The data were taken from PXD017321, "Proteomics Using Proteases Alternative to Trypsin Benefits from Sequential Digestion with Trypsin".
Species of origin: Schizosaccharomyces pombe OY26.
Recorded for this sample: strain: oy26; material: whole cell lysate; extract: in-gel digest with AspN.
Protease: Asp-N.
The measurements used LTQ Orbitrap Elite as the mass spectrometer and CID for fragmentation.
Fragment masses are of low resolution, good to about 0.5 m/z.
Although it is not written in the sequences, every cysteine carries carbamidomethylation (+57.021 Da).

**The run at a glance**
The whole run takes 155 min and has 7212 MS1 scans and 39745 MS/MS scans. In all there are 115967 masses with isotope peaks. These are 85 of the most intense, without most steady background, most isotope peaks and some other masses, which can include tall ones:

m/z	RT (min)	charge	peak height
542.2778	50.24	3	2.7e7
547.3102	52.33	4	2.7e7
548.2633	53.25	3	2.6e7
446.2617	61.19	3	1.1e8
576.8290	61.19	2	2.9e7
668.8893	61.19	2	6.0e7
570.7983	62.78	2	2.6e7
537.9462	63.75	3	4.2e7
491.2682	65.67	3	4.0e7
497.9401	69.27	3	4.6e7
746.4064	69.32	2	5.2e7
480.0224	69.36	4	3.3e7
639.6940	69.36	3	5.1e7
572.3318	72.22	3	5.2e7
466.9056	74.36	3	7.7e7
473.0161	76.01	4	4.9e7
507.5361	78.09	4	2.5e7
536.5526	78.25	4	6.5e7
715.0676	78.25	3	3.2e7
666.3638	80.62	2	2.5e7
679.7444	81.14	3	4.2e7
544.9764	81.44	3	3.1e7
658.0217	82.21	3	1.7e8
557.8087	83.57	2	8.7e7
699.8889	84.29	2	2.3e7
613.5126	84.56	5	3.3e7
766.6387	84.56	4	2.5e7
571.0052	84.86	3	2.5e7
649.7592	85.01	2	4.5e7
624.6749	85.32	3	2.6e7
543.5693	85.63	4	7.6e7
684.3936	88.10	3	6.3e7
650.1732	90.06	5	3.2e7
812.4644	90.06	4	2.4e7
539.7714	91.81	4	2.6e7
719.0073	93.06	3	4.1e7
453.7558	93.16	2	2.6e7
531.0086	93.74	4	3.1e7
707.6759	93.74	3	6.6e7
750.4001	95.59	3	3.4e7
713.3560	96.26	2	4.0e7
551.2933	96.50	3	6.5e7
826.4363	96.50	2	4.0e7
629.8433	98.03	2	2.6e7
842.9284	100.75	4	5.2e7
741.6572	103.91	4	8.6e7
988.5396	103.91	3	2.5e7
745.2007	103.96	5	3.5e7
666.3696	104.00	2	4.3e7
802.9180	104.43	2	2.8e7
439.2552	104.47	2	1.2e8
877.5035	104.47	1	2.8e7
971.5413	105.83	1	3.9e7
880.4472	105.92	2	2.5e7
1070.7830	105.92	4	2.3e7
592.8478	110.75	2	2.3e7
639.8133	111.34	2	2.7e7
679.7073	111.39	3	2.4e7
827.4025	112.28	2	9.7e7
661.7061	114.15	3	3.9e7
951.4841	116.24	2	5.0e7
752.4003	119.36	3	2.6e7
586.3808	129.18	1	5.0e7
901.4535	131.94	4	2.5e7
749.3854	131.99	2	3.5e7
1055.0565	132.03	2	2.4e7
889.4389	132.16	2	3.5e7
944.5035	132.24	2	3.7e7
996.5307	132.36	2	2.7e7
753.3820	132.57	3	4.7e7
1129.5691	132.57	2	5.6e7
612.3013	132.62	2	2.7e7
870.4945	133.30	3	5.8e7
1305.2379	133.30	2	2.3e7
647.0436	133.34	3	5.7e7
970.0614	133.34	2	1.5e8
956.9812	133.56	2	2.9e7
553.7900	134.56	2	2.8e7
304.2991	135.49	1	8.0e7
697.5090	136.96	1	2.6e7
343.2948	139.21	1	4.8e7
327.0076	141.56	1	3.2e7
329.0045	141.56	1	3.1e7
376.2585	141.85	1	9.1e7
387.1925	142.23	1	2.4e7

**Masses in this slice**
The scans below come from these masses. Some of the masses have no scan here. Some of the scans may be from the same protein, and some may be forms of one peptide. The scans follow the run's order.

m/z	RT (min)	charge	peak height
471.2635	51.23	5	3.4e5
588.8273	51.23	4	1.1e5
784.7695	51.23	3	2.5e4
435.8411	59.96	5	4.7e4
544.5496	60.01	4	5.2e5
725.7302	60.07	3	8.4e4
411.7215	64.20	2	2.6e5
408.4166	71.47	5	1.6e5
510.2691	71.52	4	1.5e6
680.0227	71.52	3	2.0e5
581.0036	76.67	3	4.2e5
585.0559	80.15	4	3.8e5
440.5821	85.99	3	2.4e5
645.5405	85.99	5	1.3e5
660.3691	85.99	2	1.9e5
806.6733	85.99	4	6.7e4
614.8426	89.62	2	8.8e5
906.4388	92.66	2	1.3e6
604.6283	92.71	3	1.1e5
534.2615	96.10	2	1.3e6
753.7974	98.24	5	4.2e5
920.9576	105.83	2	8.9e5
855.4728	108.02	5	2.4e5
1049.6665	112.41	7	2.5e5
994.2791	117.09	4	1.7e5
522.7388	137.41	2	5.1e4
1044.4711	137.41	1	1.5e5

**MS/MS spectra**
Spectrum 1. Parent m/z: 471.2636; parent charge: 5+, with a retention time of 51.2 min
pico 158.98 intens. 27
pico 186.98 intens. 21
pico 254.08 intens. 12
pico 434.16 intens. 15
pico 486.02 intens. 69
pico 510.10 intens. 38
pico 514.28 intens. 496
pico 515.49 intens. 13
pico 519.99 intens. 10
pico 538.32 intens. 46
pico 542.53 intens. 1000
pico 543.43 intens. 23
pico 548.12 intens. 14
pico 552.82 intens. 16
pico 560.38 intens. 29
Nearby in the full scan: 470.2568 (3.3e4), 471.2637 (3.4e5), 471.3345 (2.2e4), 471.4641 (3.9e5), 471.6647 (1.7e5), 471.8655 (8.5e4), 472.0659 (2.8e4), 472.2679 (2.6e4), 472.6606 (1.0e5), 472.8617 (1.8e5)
Assignment: DALLRQNEQLHRNVKINYK
Est. probability: 60%
Alternatives: another sequence or form (confidence 40%)
Source protein: Sulfide:quinone oxidoreductase, mitochondrial (hmt2, O94284), if the peptide is right
Annotated peaks: [(186.98, "b2"), (158.98, "a2")]

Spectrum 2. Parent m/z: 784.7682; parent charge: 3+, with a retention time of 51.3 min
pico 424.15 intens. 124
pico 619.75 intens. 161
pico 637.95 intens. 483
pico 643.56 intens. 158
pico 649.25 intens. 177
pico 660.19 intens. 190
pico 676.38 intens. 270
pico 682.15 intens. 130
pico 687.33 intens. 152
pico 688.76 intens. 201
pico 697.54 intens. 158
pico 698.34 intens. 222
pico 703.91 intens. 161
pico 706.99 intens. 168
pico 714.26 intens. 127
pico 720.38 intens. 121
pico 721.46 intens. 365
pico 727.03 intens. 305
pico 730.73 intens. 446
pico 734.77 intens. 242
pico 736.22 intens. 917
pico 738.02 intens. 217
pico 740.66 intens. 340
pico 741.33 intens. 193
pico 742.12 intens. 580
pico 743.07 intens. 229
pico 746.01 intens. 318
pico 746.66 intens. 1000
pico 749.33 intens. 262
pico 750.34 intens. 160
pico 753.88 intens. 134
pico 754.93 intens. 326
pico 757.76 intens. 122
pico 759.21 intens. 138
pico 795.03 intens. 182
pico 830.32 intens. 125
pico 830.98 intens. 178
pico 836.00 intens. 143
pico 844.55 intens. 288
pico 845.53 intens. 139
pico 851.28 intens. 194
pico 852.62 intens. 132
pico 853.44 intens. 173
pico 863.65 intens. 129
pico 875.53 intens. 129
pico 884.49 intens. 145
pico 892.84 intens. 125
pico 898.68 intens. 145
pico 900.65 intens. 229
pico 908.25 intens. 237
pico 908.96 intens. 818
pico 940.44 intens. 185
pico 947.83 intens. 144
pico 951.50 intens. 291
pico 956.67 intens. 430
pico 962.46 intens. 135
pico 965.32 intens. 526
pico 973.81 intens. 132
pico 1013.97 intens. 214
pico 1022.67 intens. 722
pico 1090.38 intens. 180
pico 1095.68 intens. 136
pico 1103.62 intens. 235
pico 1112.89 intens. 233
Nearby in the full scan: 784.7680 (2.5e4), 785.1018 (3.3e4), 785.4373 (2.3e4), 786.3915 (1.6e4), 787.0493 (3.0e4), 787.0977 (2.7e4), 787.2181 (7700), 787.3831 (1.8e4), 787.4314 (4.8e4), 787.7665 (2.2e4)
Assignment: DALLRQNEQLHRNVKINYK
Est. probability: 99%
Source protein: Sulfide:quinone oxidoreductase, mitochondrial (hmt2, O94284)
Annotated peaks: [(424.15, "y3"), (706.99, "y11^2"), (746.66, "y18^3"), (697.54, "b6"), (940.44, "b8"), (660.19, "b11^2"), (738.02, "b12^2"), (795.03, "b13^2"), (844.55, "b14^2"), (908.96, "b15^2"), (965.32, "b16^2"), (1103.62, "b18^2"), (736.22, "b18^3")]

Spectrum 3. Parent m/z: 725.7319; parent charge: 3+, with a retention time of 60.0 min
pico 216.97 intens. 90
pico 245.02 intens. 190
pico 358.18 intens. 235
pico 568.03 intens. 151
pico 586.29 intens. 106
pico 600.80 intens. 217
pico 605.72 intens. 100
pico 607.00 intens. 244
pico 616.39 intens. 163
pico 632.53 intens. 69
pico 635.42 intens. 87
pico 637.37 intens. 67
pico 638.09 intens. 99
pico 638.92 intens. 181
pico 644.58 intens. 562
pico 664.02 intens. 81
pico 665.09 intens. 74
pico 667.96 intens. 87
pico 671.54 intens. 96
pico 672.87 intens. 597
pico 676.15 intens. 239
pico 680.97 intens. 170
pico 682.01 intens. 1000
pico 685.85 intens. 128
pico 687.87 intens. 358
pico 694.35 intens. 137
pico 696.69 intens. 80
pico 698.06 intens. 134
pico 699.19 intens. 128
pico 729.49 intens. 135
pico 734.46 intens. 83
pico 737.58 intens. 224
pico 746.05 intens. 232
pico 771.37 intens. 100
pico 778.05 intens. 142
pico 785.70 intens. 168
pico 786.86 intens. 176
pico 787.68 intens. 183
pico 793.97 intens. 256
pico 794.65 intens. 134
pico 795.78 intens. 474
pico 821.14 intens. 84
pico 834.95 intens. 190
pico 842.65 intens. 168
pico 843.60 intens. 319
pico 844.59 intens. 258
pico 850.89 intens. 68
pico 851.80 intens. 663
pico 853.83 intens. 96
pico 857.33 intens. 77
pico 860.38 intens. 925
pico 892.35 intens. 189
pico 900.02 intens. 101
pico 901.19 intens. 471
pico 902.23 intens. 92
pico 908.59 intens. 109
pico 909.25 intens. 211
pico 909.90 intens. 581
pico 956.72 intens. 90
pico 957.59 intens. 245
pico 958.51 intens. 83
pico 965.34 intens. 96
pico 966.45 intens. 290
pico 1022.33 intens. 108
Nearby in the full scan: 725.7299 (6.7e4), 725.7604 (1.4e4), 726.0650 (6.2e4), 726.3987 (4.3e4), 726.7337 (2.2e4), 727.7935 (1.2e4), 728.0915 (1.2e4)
Assignment: DELVEVKGSERKAVFKNLN
Est. probability: 99%
Source protein: Sulfide:quinone oxidoreductase, mitochondrial (hmt2, O94284)
Annotated peaks: [(635.42, "y5"), (734.46, "y6"), (746.05, "y13^2"), (795.78, "y14^2"), (860.38, "y15^2"), (909.90, "y16^2"), (966.45, "y17^2"), (687.87, "y18^3"), (245.02, "b2"), (358.18, "b3"), (586.29, "b5"), (957.59, "b9"), (685.85, "b12^2"), (908.59, "b16^2"), (850.89, "y15-H2O^2"), (644.58, "y17^3 or y11-H2O^2"), (682.01, "y12^2 or b18^3"), (958.51, "b9 13C")]

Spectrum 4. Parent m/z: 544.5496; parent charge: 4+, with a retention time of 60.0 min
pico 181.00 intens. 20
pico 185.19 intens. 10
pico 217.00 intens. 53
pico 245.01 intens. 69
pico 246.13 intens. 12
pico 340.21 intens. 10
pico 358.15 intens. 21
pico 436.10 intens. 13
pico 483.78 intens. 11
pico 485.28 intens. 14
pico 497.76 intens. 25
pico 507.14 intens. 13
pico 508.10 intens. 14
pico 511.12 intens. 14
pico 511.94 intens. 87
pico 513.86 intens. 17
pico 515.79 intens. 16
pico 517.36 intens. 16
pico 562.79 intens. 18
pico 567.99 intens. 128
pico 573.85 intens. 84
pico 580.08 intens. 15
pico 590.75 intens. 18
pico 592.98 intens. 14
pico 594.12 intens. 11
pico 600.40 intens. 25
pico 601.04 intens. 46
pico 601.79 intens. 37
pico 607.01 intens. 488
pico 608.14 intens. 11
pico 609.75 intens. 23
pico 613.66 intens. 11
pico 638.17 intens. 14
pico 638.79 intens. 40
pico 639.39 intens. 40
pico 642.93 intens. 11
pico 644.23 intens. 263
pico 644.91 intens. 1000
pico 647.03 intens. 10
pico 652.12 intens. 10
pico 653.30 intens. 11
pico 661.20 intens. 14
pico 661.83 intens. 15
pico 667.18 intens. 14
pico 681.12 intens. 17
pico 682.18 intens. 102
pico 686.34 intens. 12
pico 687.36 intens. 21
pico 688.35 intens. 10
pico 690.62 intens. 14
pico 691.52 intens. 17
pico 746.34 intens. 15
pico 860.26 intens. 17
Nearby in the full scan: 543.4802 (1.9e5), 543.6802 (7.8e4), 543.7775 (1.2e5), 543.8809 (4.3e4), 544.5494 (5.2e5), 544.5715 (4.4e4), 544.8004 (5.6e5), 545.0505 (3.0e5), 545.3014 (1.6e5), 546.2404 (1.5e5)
Assignment: DELVEVKGSERKAVFKNLN
Est. probability: 99%
Source protein: Sulfide:quinone oxidoreductase, mitochondrial (hmt2, O94284)
Annotated peaks: [(609.75, "y10^2"), (682.18, "y12^2"), (497.76, "y13^3"), (573.85, "y15^3"), (607.01, "y16^3"), (245.01, "b2"), (358.15, "b3"), (217.00, "a2"), (644.23, "b17^3 or y11-H2O^2")]

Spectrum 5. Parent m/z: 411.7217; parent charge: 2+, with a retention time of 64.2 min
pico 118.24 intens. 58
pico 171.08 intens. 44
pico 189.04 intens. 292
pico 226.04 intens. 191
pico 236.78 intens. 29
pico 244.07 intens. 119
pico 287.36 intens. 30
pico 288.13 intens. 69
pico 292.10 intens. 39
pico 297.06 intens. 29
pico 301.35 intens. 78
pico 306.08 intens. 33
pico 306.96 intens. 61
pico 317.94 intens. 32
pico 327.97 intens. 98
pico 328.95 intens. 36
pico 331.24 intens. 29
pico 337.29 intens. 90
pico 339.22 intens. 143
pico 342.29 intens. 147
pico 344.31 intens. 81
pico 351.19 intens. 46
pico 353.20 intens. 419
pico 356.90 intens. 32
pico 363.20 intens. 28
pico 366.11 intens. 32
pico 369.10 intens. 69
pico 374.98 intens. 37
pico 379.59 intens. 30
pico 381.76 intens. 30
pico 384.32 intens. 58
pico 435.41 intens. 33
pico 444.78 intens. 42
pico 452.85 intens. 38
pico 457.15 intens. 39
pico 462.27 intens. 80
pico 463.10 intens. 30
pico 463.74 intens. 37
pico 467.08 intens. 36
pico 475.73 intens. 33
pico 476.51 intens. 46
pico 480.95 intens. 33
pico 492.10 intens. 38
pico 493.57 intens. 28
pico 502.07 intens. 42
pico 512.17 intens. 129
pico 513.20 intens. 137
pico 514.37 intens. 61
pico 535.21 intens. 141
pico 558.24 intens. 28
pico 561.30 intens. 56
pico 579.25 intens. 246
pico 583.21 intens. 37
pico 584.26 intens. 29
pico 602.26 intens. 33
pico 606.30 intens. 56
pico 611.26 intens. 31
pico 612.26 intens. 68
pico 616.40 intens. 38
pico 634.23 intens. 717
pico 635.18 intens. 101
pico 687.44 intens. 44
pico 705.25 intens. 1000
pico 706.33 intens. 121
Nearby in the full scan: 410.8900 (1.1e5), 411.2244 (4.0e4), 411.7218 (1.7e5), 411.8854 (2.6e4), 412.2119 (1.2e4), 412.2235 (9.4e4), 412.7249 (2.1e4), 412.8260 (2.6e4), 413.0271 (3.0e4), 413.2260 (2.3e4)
Assignment: DKSGFVAV
Est. probability: 99%
Source protein: Sulfide:quinone oxidoreductase, mitochondrial (hmt2, O94284)
Annotated peaks: [(189.04, "y2"), (288.13, "y3"), (579.25, "y6"), (244.07, "b2"), (331.24, "b3"), (535.21, "b5"), (634.23, "b6"), (705.25, "b7"), (353.20, "b7^2"), (171.08, "y2-H2O"), (561.30, "y6-H2O"), (226.04, "b2-H2O"), (606.30, "a6"), (635.18, "b6 13C"), (706.33, "b7 13C")]

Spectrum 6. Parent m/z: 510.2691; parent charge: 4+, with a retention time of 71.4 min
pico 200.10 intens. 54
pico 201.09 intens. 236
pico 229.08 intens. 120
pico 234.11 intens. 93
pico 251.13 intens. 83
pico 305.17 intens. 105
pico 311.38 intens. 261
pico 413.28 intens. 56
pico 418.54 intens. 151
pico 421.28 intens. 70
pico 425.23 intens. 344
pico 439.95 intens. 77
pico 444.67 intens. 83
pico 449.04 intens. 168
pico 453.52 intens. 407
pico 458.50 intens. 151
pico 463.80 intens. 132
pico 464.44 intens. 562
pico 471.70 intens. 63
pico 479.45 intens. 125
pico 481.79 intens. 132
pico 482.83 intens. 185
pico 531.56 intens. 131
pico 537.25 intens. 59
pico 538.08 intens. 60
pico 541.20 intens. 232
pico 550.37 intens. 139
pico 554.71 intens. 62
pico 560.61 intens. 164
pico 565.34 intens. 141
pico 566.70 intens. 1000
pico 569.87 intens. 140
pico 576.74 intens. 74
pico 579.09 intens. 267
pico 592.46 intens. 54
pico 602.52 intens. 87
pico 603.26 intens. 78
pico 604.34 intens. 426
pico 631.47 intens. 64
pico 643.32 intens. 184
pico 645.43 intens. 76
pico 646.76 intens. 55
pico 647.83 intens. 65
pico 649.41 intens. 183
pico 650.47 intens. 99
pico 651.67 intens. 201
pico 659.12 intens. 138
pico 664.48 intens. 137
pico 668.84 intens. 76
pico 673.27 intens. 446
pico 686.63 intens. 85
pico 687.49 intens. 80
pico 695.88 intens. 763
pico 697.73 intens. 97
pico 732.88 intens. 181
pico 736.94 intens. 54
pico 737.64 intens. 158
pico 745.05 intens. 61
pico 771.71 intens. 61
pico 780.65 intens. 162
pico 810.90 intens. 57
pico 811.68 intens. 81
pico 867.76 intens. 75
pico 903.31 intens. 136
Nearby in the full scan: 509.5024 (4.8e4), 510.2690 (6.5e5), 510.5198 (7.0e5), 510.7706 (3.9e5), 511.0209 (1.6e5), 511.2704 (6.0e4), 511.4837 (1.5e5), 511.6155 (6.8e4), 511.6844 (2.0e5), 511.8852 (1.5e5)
Assignment: DLLHAVPSMRSHEFIAKS
Est. probability: 99%
Source protein: Sulfide:quinone oxidoreductase, mitochondrial (hmt2, O94284)
Annotated peaks: [(234.11, "y2"), (305.17, "y3"), (418.54, "y4"), (565.34, "y5"), (538.08, "y9^2"), (603.26, "y10^2"), (745.05, "y13^2"), (780.65, "y14^2"), (566.70, "y15^3"), (229.08, "b2"), (479.45, "b4"), (550.37, "b5"), (649.41, "b6"), (482.83, "b9^2"), (673.27, "b12^2"), (737.64, "b13^2"), (810.90, "b14^2"), (541.20, "b14^3"), (867.76, "b15^2"), (903.31, "b16^2"), (602.52, "b16^3"), (631.47, "b6-H2O"), (201.09, "a2"), (604.34, "b11^2 or y16^3"), (650.47, "b6 13C")]

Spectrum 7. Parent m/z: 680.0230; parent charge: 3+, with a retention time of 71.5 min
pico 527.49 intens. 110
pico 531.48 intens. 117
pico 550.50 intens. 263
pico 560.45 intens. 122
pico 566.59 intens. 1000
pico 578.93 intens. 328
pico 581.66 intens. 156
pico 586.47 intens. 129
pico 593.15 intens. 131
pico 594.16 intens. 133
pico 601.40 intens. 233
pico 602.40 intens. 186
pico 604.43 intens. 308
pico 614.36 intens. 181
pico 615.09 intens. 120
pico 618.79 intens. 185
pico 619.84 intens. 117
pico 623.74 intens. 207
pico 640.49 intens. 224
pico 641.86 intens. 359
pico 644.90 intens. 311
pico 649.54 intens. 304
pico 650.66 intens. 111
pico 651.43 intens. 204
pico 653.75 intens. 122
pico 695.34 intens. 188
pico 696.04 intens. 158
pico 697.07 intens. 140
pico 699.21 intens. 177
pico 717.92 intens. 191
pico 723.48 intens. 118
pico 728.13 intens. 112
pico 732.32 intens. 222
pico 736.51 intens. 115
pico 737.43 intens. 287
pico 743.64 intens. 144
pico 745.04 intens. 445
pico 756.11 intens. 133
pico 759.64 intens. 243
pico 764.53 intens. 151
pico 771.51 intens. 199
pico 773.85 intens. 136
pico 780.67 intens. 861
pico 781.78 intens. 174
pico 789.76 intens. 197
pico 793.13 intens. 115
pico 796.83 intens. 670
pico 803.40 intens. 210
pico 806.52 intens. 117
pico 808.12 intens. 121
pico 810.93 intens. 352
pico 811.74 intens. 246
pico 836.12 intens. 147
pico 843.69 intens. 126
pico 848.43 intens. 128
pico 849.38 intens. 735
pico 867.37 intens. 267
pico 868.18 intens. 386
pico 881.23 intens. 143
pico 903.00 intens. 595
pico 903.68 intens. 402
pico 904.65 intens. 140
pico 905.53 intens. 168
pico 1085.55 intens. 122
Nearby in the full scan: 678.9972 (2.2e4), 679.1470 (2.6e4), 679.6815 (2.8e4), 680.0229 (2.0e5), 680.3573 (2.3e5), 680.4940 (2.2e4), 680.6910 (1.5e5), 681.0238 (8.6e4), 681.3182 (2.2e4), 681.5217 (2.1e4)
The same neutral mass as scan 6, at another charge and at about the same time. Shared peaks include that scan's b6, b13^2, b14^2, b15^2, b16^2, y13^2, y14^2 and y15^3.
Assignment: DLLHAVPSMRSHEFIAKS
Est. probability: 99%
Source protein: Sulfide:quinone oxidoreductase, mitochondrial (hmt2, O94284)
Annotated peaks: [(695.34, "y12^2"), (745.04, "y13^2"), (780.67, "y14^2"), (849.38, "y15^2"), (566.59, "y15^3"), (905.53, "y16^2"), (641.86, "y17^3"), (649.54, "b6"), (604.43, "b11^2"), (737.43, "b13^2"), (810.93, "b14^2"), (867.37, "b15^2"), (578.93, "b15^3"), (903.00, "b16^2"), (650.66, "b6 13C")]

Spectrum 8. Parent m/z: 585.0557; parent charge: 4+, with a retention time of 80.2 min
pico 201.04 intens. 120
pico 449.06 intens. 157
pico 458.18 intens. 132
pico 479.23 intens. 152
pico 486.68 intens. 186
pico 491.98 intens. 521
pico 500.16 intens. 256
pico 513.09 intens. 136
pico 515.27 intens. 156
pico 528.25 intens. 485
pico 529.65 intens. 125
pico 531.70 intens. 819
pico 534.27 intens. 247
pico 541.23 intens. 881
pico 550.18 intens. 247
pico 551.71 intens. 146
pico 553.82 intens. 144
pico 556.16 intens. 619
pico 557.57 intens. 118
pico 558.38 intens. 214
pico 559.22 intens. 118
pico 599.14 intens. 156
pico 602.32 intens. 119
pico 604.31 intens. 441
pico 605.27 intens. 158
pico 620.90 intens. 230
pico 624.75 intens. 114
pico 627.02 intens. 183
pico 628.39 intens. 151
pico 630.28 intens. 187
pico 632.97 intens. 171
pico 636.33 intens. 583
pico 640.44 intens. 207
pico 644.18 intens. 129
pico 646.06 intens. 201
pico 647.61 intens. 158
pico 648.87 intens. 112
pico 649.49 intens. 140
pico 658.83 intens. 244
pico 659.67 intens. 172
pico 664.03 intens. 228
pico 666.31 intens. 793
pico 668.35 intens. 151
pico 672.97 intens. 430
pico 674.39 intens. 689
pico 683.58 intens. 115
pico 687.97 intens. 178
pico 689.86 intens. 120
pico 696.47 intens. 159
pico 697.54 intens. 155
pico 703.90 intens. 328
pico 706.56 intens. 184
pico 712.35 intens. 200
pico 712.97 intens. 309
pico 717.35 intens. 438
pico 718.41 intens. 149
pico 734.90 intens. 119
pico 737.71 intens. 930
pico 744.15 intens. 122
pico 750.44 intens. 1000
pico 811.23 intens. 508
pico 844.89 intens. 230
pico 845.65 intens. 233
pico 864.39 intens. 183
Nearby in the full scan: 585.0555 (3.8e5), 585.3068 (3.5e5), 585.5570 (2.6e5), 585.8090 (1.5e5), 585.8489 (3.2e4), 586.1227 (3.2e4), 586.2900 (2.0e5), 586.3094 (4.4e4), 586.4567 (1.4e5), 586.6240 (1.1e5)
Compared with scan 6, the neutral mass is about 299.15 Da heavier. Shared peaks include that scan's b4, b5, b6, b12^2, b13^2, b14^2 and b14^3. Shifted by that mass, divided by the ion's charge: scan 6's y3 to 604.31 (y6 here), y4 to 717.35 (y7 here), y5 to 864.39 (y8 here), y15^3 to 666.31 (y18^3 here).
Assignment: DLLHAVPSMRSHEFIAKSDLA
Est. probability: 99%
Source protein: Sulfide:quinone oxidoreductase, mitochondrial (hmt2, O94284)
Annotated peaks: [(604.31, "y6"), (717.35, "y7"), (864.39, "y8"), (844.89, "y15^2"), (666.31, "y18^3"), (703.90, "y19^3"), (479.23, "b4"), (550.18, "b5"), (649.49, "b6"), (672.97, "b12^2"), (737.71, "b13^2"), (491.98, "b13^3"), (811.23, "b14^2"), (541.23, "b14^3"), (515.27, "y5-H2O"), (201.04, "a2"), (605.27, "y6 13C"), (718.41, "y7 13C")]

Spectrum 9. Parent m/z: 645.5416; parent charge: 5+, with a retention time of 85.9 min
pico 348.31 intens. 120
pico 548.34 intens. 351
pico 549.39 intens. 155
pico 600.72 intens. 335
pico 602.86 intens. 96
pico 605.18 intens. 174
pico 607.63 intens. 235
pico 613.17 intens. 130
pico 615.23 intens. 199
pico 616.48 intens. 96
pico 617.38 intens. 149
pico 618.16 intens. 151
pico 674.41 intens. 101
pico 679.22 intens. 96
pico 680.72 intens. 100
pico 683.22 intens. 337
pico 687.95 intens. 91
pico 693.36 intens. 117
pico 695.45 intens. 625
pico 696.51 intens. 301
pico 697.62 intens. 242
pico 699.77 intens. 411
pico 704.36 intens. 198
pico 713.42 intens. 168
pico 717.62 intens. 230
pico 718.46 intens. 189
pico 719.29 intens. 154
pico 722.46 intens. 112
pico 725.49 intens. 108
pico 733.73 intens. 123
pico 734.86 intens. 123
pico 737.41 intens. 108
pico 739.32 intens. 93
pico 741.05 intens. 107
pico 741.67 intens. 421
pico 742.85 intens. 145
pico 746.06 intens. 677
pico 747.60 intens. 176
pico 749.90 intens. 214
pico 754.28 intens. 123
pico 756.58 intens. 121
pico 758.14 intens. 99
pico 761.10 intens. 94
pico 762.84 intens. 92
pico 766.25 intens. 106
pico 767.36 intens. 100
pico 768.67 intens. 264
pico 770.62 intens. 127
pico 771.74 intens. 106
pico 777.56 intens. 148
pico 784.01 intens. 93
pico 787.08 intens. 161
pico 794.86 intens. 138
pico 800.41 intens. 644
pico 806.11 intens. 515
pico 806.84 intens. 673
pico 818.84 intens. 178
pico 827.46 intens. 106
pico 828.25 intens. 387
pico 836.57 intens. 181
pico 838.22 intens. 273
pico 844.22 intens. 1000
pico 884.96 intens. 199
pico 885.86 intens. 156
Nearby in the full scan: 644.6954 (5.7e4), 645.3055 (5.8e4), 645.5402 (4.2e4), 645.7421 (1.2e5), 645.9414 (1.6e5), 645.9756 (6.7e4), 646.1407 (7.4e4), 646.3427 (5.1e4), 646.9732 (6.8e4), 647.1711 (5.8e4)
Assignment: DELVEVKGSERKAVFKNLNDGSLFERPF
Est. probability: 90%
Source protein: Sulfide:quinone oxidoreductase, mitochondrial (hmt2, O94284)
Annotated peaks: [(548.34, "y4"), (695.45, "y5"), (806.11, "b22^3"), (844.22, "b15^2 or b23^3"), (549.39, "y4 13C"), (696.51, "y5 13C")]

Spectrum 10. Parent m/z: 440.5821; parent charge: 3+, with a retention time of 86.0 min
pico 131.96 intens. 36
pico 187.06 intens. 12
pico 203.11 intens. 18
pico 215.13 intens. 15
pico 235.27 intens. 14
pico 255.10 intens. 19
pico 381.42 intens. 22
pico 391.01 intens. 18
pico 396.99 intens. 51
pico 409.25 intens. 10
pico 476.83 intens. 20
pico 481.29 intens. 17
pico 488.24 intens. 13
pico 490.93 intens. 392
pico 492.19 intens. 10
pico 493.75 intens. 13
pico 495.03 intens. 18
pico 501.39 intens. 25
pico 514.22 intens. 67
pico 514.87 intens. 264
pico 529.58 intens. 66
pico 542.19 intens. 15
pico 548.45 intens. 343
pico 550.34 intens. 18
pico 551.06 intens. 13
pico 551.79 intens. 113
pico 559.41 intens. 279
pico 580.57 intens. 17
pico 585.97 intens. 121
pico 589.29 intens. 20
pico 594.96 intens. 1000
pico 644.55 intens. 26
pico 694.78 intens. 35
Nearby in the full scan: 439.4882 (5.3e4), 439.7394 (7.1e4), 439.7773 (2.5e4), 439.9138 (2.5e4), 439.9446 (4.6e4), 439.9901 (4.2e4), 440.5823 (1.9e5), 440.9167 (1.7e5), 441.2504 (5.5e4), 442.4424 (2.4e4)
Assignment: DFGRIKGLTEAL
Est. probability: 90%
Source protein: Sulfide:quinone oxidoreductase, mitochondrial (hmt2, O94284)
Annotated peaks: [(131.96, "y1"), (529.58, "y10^2"), (589.29, "b5"), (559.41, "b10^2"), (594.96, "b11^2"), (585.97, "b11-H2O^2")]

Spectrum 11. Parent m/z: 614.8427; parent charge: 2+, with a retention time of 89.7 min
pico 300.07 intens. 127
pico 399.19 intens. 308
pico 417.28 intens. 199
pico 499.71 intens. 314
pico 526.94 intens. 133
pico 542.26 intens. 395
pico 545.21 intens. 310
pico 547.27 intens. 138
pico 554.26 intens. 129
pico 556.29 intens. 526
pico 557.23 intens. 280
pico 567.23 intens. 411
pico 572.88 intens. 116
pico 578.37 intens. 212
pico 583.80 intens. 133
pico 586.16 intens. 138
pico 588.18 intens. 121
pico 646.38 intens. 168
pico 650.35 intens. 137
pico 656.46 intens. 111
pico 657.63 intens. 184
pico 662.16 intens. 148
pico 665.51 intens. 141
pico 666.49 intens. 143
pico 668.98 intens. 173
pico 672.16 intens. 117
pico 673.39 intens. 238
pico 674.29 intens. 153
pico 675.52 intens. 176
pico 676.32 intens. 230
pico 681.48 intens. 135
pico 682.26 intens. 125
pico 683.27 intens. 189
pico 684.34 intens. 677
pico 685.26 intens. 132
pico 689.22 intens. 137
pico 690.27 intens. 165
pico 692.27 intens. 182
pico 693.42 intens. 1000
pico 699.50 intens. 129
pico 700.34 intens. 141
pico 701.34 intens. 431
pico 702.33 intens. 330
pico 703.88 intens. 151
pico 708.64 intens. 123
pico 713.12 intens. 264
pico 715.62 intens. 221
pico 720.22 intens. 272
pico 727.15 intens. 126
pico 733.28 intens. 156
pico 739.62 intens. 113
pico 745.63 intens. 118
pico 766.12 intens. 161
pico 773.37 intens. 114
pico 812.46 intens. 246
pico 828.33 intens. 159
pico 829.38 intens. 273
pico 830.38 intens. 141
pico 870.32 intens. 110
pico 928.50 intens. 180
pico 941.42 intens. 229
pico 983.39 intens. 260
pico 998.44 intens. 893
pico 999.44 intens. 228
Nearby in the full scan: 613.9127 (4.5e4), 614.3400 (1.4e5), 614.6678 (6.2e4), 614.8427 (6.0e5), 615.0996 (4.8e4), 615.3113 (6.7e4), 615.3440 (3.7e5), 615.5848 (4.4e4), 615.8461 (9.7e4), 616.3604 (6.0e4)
Assignment: DTSLKPGEIGIV
Est. probability: 99%
Source protein: Sulfide:quinone oxidoreductase, mitochondrial (hmt2, O94284)
Annotated peaks: [(684.34, "y7"), (812.46, "y8"), (417.28, "b4"), (545.21, "b5"), (828.33, "b8"), (941.42, "b9"), (998.44, "b10"), (499.71, "b10^2"), (556.29, "b11^2"), (399.19, "b4-H2O"), (685.26, "y7 13C"), (999.44, "b10 13C")]

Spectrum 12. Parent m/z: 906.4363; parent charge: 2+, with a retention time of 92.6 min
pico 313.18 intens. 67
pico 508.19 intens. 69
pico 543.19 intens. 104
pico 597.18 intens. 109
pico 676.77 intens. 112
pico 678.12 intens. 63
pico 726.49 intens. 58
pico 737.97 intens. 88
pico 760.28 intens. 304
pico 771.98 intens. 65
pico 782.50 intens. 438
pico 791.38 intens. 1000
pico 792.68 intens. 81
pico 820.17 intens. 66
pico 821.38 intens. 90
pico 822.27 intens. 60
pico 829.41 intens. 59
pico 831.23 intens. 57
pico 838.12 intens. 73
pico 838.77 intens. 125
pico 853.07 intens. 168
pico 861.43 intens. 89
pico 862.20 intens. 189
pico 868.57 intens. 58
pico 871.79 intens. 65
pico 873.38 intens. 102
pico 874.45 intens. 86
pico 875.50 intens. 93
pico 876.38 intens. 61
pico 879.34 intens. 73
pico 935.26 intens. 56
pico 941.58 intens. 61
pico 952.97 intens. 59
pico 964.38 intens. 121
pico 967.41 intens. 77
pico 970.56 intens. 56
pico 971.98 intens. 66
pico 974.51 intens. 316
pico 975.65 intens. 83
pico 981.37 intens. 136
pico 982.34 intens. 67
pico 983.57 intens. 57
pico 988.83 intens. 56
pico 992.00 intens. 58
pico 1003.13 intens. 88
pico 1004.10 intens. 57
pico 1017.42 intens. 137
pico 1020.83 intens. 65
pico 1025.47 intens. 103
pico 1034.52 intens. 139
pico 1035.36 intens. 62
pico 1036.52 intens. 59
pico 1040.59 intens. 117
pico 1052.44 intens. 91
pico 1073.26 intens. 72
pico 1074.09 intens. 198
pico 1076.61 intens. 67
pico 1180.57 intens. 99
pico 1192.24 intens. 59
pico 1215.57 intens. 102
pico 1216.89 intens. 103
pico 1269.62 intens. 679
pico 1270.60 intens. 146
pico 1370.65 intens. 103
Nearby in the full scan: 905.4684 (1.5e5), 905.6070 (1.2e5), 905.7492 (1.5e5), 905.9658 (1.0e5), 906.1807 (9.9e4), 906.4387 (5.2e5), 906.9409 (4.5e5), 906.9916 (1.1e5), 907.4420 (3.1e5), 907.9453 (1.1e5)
Assignment: DDPNTPVVTIYSEKYA
Est. probability: 99%
Source protein: Sulfide:quinone oxidoreductase, mitochondrial (hmt2, O94284)
Annotated peaks: [(597.18, "y5"), (760.28, "y6"), (873.38, "y7"), (974.51, "y8"), (1269.62, "y11"), (1370.65, "y12"), (791.38, "y14^2"), (543.19, "b5"), (1052.44, "b10"), (1215.57, "b11"), (676.77, "y12-H2O^2"), (782.50, "y14-H2O^2"), (821.38, "b8-NH3"), (1034.52, "b10-H2O"), (822.27, "b8-NH3 13C"), (975.65, "y8 13C"), (1270.60, "y11 13C")]

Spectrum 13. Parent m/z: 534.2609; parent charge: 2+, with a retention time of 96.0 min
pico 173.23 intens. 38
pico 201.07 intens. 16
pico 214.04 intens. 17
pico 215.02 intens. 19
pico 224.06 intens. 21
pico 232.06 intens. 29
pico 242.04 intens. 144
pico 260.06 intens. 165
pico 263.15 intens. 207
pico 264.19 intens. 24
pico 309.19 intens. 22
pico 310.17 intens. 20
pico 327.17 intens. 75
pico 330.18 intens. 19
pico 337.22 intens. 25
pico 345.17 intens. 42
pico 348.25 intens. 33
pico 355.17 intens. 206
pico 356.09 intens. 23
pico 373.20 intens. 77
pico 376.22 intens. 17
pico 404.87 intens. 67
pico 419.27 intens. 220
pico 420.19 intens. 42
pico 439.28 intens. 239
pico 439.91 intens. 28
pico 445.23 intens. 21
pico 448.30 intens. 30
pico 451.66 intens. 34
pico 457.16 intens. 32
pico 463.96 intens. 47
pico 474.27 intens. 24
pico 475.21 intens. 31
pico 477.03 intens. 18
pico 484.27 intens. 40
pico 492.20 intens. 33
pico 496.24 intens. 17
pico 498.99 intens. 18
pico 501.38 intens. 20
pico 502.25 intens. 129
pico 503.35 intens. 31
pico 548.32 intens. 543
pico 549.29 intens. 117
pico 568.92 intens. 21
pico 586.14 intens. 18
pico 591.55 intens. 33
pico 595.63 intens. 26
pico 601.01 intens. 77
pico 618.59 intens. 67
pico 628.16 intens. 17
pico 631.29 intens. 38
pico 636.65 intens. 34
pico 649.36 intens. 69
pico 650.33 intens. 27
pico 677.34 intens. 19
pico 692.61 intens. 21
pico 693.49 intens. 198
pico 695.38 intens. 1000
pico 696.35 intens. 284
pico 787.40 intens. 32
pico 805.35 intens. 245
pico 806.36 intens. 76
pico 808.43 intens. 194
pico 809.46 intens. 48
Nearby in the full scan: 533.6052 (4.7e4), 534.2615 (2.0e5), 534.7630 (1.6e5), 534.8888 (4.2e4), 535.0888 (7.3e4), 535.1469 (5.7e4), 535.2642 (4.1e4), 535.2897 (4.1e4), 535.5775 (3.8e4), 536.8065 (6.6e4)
Assignment: DGSLFERPF
Est. probability: 99%
Source protein: Sulfide:quinone oxidoreductase, mitochondrial (hmt2, O94284)
Annotated peaks: [(263.15, "y2"), (419.27, "y3"), (548.32, "y4"), (695.38, "y5"), (348.25, "y5^2"), (808.43, "y6"), (448.30, "y7^2"), (173.23, "b2"), (260.06, "b3"), (373.20, "b4"), (649.36, "b6"), (805.35, "b7"), (677.34, "y5-H2O"), (439.28, "y7-H2O^2"), (242.04, "b3-H2O"), (355.17, "b4-H2O"), (502.25, "b5-H2O"), (631.29, "b6-H2O"), (787.40, "b7-H2O"), (232.06, "a3"), (345.17, "a4"), (356.09, "b4-H2O 13C"), (420.19, "y3 13C"), (503.35, "b5-H2O 13C"), (549.29, "y4 13C"), (650.33, "b6 13C"), (696.35, "y5 13C"), (806.36, "b7 13C"), (809.46, "y6 13C")]

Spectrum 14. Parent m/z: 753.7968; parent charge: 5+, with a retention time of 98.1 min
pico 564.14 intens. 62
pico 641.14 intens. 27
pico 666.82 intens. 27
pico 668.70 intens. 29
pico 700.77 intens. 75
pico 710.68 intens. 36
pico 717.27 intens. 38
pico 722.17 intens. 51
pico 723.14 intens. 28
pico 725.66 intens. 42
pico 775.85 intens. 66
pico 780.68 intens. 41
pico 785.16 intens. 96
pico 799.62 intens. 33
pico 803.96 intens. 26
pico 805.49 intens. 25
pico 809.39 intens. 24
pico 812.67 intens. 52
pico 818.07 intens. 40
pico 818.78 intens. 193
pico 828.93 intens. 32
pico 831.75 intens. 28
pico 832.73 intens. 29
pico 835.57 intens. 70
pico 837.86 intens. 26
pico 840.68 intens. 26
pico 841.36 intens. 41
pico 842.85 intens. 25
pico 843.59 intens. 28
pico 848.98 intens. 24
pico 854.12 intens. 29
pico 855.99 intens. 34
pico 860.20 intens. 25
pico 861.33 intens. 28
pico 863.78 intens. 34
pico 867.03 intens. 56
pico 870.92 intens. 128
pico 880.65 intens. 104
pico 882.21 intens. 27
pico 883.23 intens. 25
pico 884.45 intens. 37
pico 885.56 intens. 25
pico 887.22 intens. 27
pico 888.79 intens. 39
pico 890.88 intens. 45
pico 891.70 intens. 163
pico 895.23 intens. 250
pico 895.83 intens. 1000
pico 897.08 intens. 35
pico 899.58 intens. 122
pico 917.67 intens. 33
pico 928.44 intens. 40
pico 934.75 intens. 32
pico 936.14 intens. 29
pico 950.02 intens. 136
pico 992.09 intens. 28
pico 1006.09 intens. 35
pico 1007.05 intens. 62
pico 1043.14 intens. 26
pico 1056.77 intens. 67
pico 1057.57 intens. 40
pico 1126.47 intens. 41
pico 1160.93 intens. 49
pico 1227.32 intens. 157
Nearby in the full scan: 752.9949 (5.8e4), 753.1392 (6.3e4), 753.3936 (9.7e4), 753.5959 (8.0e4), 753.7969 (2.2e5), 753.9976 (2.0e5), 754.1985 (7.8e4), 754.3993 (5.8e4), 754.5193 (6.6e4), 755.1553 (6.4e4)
Assignment: DGAKYHYYQPGWTLTGAGLSSVAKTRRELASLVPA as its M+1 isotope
Est. probability: 90%
Source protein: Sulfide:quinone oxidoreductase, mitochondrial (hmt2, O94284)
Annotated peaks: [(899.58, "y17^2"), (880.65, "y26^3"), (1126.47, "b9"), (891.70, "b15^2"), (785.16, "b22^3")]

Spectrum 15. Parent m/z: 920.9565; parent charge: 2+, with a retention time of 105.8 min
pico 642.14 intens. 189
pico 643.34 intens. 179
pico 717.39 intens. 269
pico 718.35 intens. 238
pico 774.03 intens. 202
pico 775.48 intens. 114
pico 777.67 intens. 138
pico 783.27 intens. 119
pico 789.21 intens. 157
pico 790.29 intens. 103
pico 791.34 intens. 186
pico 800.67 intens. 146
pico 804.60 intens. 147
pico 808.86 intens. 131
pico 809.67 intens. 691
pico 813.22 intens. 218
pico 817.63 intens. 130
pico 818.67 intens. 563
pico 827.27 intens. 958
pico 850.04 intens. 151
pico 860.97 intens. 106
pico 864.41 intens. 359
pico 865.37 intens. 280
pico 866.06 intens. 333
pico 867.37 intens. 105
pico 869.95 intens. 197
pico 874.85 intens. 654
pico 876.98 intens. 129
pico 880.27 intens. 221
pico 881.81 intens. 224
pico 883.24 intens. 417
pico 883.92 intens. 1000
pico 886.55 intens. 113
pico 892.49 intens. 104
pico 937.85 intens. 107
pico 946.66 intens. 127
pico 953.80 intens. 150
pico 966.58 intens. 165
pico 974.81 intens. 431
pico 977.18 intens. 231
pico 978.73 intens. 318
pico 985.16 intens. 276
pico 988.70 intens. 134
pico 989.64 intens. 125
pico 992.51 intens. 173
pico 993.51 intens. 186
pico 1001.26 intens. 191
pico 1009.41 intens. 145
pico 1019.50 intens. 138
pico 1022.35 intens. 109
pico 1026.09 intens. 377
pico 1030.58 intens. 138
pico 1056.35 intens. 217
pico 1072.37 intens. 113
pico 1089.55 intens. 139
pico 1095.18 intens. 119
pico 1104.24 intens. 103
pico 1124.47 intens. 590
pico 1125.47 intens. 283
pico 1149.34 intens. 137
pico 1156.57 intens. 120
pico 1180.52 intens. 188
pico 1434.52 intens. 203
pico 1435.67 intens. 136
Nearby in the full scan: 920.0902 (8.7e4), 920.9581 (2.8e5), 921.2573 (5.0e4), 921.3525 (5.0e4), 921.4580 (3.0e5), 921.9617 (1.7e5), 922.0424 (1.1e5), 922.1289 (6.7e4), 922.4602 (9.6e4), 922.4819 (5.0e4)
Assignment: DQSTTQSTKFPNVFAIG
Est. probability: 99%
Source protein: Sulfide:quinone oxidoreductase, mitochondrial (hmt2, O94284)
Annotated peaks: [(717.39, "y7"), (864.41, "y8"), (992.51, "y9"), (1180.52, "y11"), (1124.47, "b10"), (1125.47, "b10 13C")]

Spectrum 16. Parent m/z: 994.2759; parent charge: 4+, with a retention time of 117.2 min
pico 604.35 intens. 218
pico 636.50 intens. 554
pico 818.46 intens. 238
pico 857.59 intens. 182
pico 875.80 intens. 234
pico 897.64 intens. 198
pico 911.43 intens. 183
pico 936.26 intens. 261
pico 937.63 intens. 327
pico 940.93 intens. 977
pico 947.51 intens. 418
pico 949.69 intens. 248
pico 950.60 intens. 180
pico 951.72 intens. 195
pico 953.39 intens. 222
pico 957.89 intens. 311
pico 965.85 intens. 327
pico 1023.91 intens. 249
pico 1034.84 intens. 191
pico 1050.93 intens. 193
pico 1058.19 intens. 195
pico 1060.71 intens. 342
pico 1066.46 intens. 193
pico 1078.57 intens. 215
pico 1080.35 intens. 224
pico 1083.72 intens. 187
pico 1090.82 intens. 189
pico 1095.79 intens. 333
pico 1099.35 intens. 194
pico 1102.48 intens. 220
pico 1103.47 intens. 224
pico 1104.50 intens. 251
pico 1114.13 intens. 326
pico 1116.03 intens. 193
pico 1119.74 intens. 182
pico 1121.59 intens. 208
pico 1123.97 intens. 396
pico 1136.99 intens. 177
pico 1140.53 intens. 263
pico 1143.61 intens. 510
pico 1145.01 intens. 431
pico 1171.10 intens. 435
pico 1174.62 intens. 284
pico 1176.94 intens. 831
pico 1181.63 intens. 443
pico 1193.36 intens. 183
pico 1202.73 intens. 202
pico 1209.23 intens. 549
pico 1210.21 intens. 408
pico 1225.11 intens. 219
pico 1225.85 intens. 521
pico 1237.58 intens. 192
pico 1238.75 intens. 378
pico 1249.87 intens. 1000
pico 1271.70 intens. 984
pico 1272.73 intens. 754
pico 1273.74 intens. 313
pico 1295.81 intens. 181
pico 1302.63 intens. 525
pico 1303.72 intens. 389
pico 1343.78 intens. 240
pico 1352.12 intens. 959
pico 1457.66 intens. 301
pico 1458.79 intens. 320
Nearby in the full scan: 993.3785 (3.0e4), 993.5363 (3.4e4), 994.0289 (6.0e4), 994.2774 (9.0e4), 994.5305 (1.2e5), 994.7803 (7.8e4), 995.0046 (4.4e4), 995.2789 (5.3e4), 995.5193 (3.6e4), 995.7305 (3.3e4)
Assignment: MLRKTNLSNITTLLRSARCMNRMPQLRFEHTKG
Est. probability: 80%
Alternatives: another sequence or form (confidence 20%)
Source protein: Succinate dehydrogenase assembly factor 2, mitochondrial (emi5, Q10440), if the peptide is right
Annotated peaks: [(1343.78, "y11"), (1066.46, "y17^2"), (1352.12, "y22^2"), (1458.79, "y24^2"), (857.59, "b7"), (957.89, "b17^2"), (1181.63, "b20^2")]

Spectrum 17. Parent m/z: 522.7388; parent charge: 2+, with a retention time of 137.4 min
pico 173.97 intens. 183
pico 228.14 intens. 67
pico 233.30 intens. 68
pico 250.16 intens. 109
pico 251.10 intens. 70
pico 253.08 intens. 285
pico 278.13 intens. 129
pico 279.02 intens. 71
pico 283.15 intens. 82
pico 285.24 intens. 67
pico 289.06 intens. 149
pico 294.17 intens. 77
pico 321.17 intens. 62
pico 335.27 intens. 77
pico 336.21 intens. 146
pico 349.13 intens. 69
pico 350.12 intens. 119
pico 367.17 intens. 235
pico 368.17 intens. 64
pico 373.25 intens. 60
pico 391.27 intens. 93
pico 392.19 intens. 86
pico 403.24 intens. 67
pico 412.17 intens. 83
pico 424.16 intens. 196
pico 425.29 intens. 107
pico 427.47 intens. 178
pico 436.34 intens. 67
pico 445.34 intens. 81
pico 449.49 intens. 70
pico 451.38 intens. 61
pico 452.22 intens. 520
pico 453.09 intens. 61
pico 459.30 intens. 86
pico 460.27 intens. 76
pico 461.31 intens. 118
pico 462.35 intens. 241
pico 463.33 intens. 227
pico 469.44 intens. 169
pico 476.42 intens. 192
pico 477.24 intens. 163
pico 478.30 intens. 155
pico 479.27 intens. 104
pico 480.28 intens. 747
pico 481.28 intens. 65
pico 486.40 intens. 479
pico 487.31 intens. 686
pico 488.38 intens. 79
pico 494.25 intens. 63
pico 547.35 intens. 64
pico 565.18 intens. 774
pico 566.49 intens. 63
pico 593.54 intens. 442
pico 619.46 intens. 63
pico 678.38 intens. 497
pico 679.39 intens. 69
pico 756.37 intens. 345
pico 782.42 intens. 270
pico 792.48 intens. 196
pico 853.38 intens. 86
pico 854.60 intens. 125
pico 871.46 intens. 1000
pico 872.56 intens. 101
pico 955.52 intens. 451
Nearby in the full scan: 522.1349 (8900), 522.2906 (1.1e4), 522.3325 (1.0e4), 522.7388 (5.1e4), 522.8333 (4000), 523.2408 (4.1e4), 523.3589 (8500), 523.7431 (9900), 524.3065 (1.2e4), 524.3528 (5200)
Assignment: [+42.0106]-MDYLLNYA
Est. probability: 99%
Source protein: Delta(7)-sterol 5(6)-desaturase erg31 (erg31, O94457)
Annotated peaks: [(253.08, "y2"), (367.17, "y3"), (480.28, "y4"), (593.54, "y5"), (756.37, "y6"), (871.46, "y7"), (173.97, "b1"), (289.06, "b2"), (452.22, "b3"), (565.18, "b4"), (678.38, "b5"), (792.48, "b6"), (955.52, "b7"), (349.13, "y3-H2O"), (350.12, "y3-NH3"), (853.38, "y7-H2O"), (547.35, "b4-H2O"), (424.16, "a3"), (368.17, "y3 13C"), (453.09, "b3 13C"), (481.28, "y4 13C"), (679.39, "b5 13C"), (872.56, "y7 13C")]

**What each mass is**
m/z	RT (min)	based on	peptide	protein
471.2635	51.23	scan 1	DALLRQNEQLHRNVKINYK (uncertain)	hmt2, if the peptide is right
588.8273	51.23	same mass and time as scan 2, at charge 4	DALLRQNEQLHRNVKINYK	hmt2
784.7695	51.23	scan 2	DALLRQNEQLHRNVKINYK	hmt2
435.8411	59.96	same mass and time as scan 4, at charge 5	DELVEVKGSERKAVFKNLN	hmt2
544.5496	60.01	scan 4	DELVEVKGSERKAVFKNLN	hmt2
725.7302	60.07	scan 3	DELVEVKGSERKAVFKNLN	hmt2
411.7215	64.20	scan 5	DKSGFVAV	hmt2
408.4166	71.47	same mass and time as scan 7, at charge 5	DLLHAVPSMRSHEFIAKS	hmt2
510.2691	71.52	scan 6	DLLHAVPSMRSHEFIAKS	hmt2
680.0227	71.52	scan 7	DLLHAVPSMRSHEFIAKS	hmt2
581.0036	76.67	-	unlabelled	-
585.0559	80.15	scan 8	DLLHAVPSMRSHEFIAKSDLA	hmt2
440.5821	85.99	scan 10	DFGRIKGLTEAL	hmt2
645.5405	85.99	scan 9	DELVEVKGSERKAVFKNLNDGSLFERPF	hmt2
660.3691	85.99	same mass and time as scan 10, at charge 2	DFGRIKGLTEAL	hmt2
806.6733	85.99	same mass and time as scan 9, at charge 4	DELVEVKGSERKAVFKNLNDGSLFERPF	hmt2
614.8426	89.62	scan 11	DTSLKPGEIGIV	hmt2
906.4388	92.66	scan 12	DDPNTPVVTIYSEKYA	hmt2
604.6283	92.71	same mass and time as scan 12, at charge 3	DDPNTPVVTIYSEKYA	hmt2
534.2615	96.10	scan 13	DGSLFERPF	hmt2
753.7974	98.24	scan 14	DGAKYHYYQPGWTLTGAGLSSVAKTRRELASLVPA as its M+1 isotope	hmt2
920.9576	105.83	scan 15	DQSTTQSTKFPNVFAIG	hmt2
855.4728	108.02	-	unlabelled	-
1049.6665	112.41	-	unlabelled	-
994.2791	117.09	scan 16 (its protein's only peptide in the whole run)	MLRKTNLSNITTLLRSARCMNRMPQLRFEHTKG (uncertain)	emi5, if the peptide is right (rests on one peptide)
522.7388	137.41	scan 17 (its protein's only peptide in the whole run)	[+42.0106]-MDYLLNYA	erg31 (rests on one peptide)
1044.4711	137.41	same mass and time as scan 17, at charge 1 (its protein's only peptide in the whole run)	[+42.0106]-MDYLLNYA	erg31 (rests on one peptide)

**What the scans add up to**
- Scans 2, 3, 4, 5, 6, 7, 8, 9, 10, 11, 12, 13, 14 and 15: 12 peptides of Sulfide:quinone oxidoreductase, mitochondrial (hmt2, O94284). These scans cover residues 63-109, 151-178 and 247-339 of its 459 residues. Scan 1 may belong here too.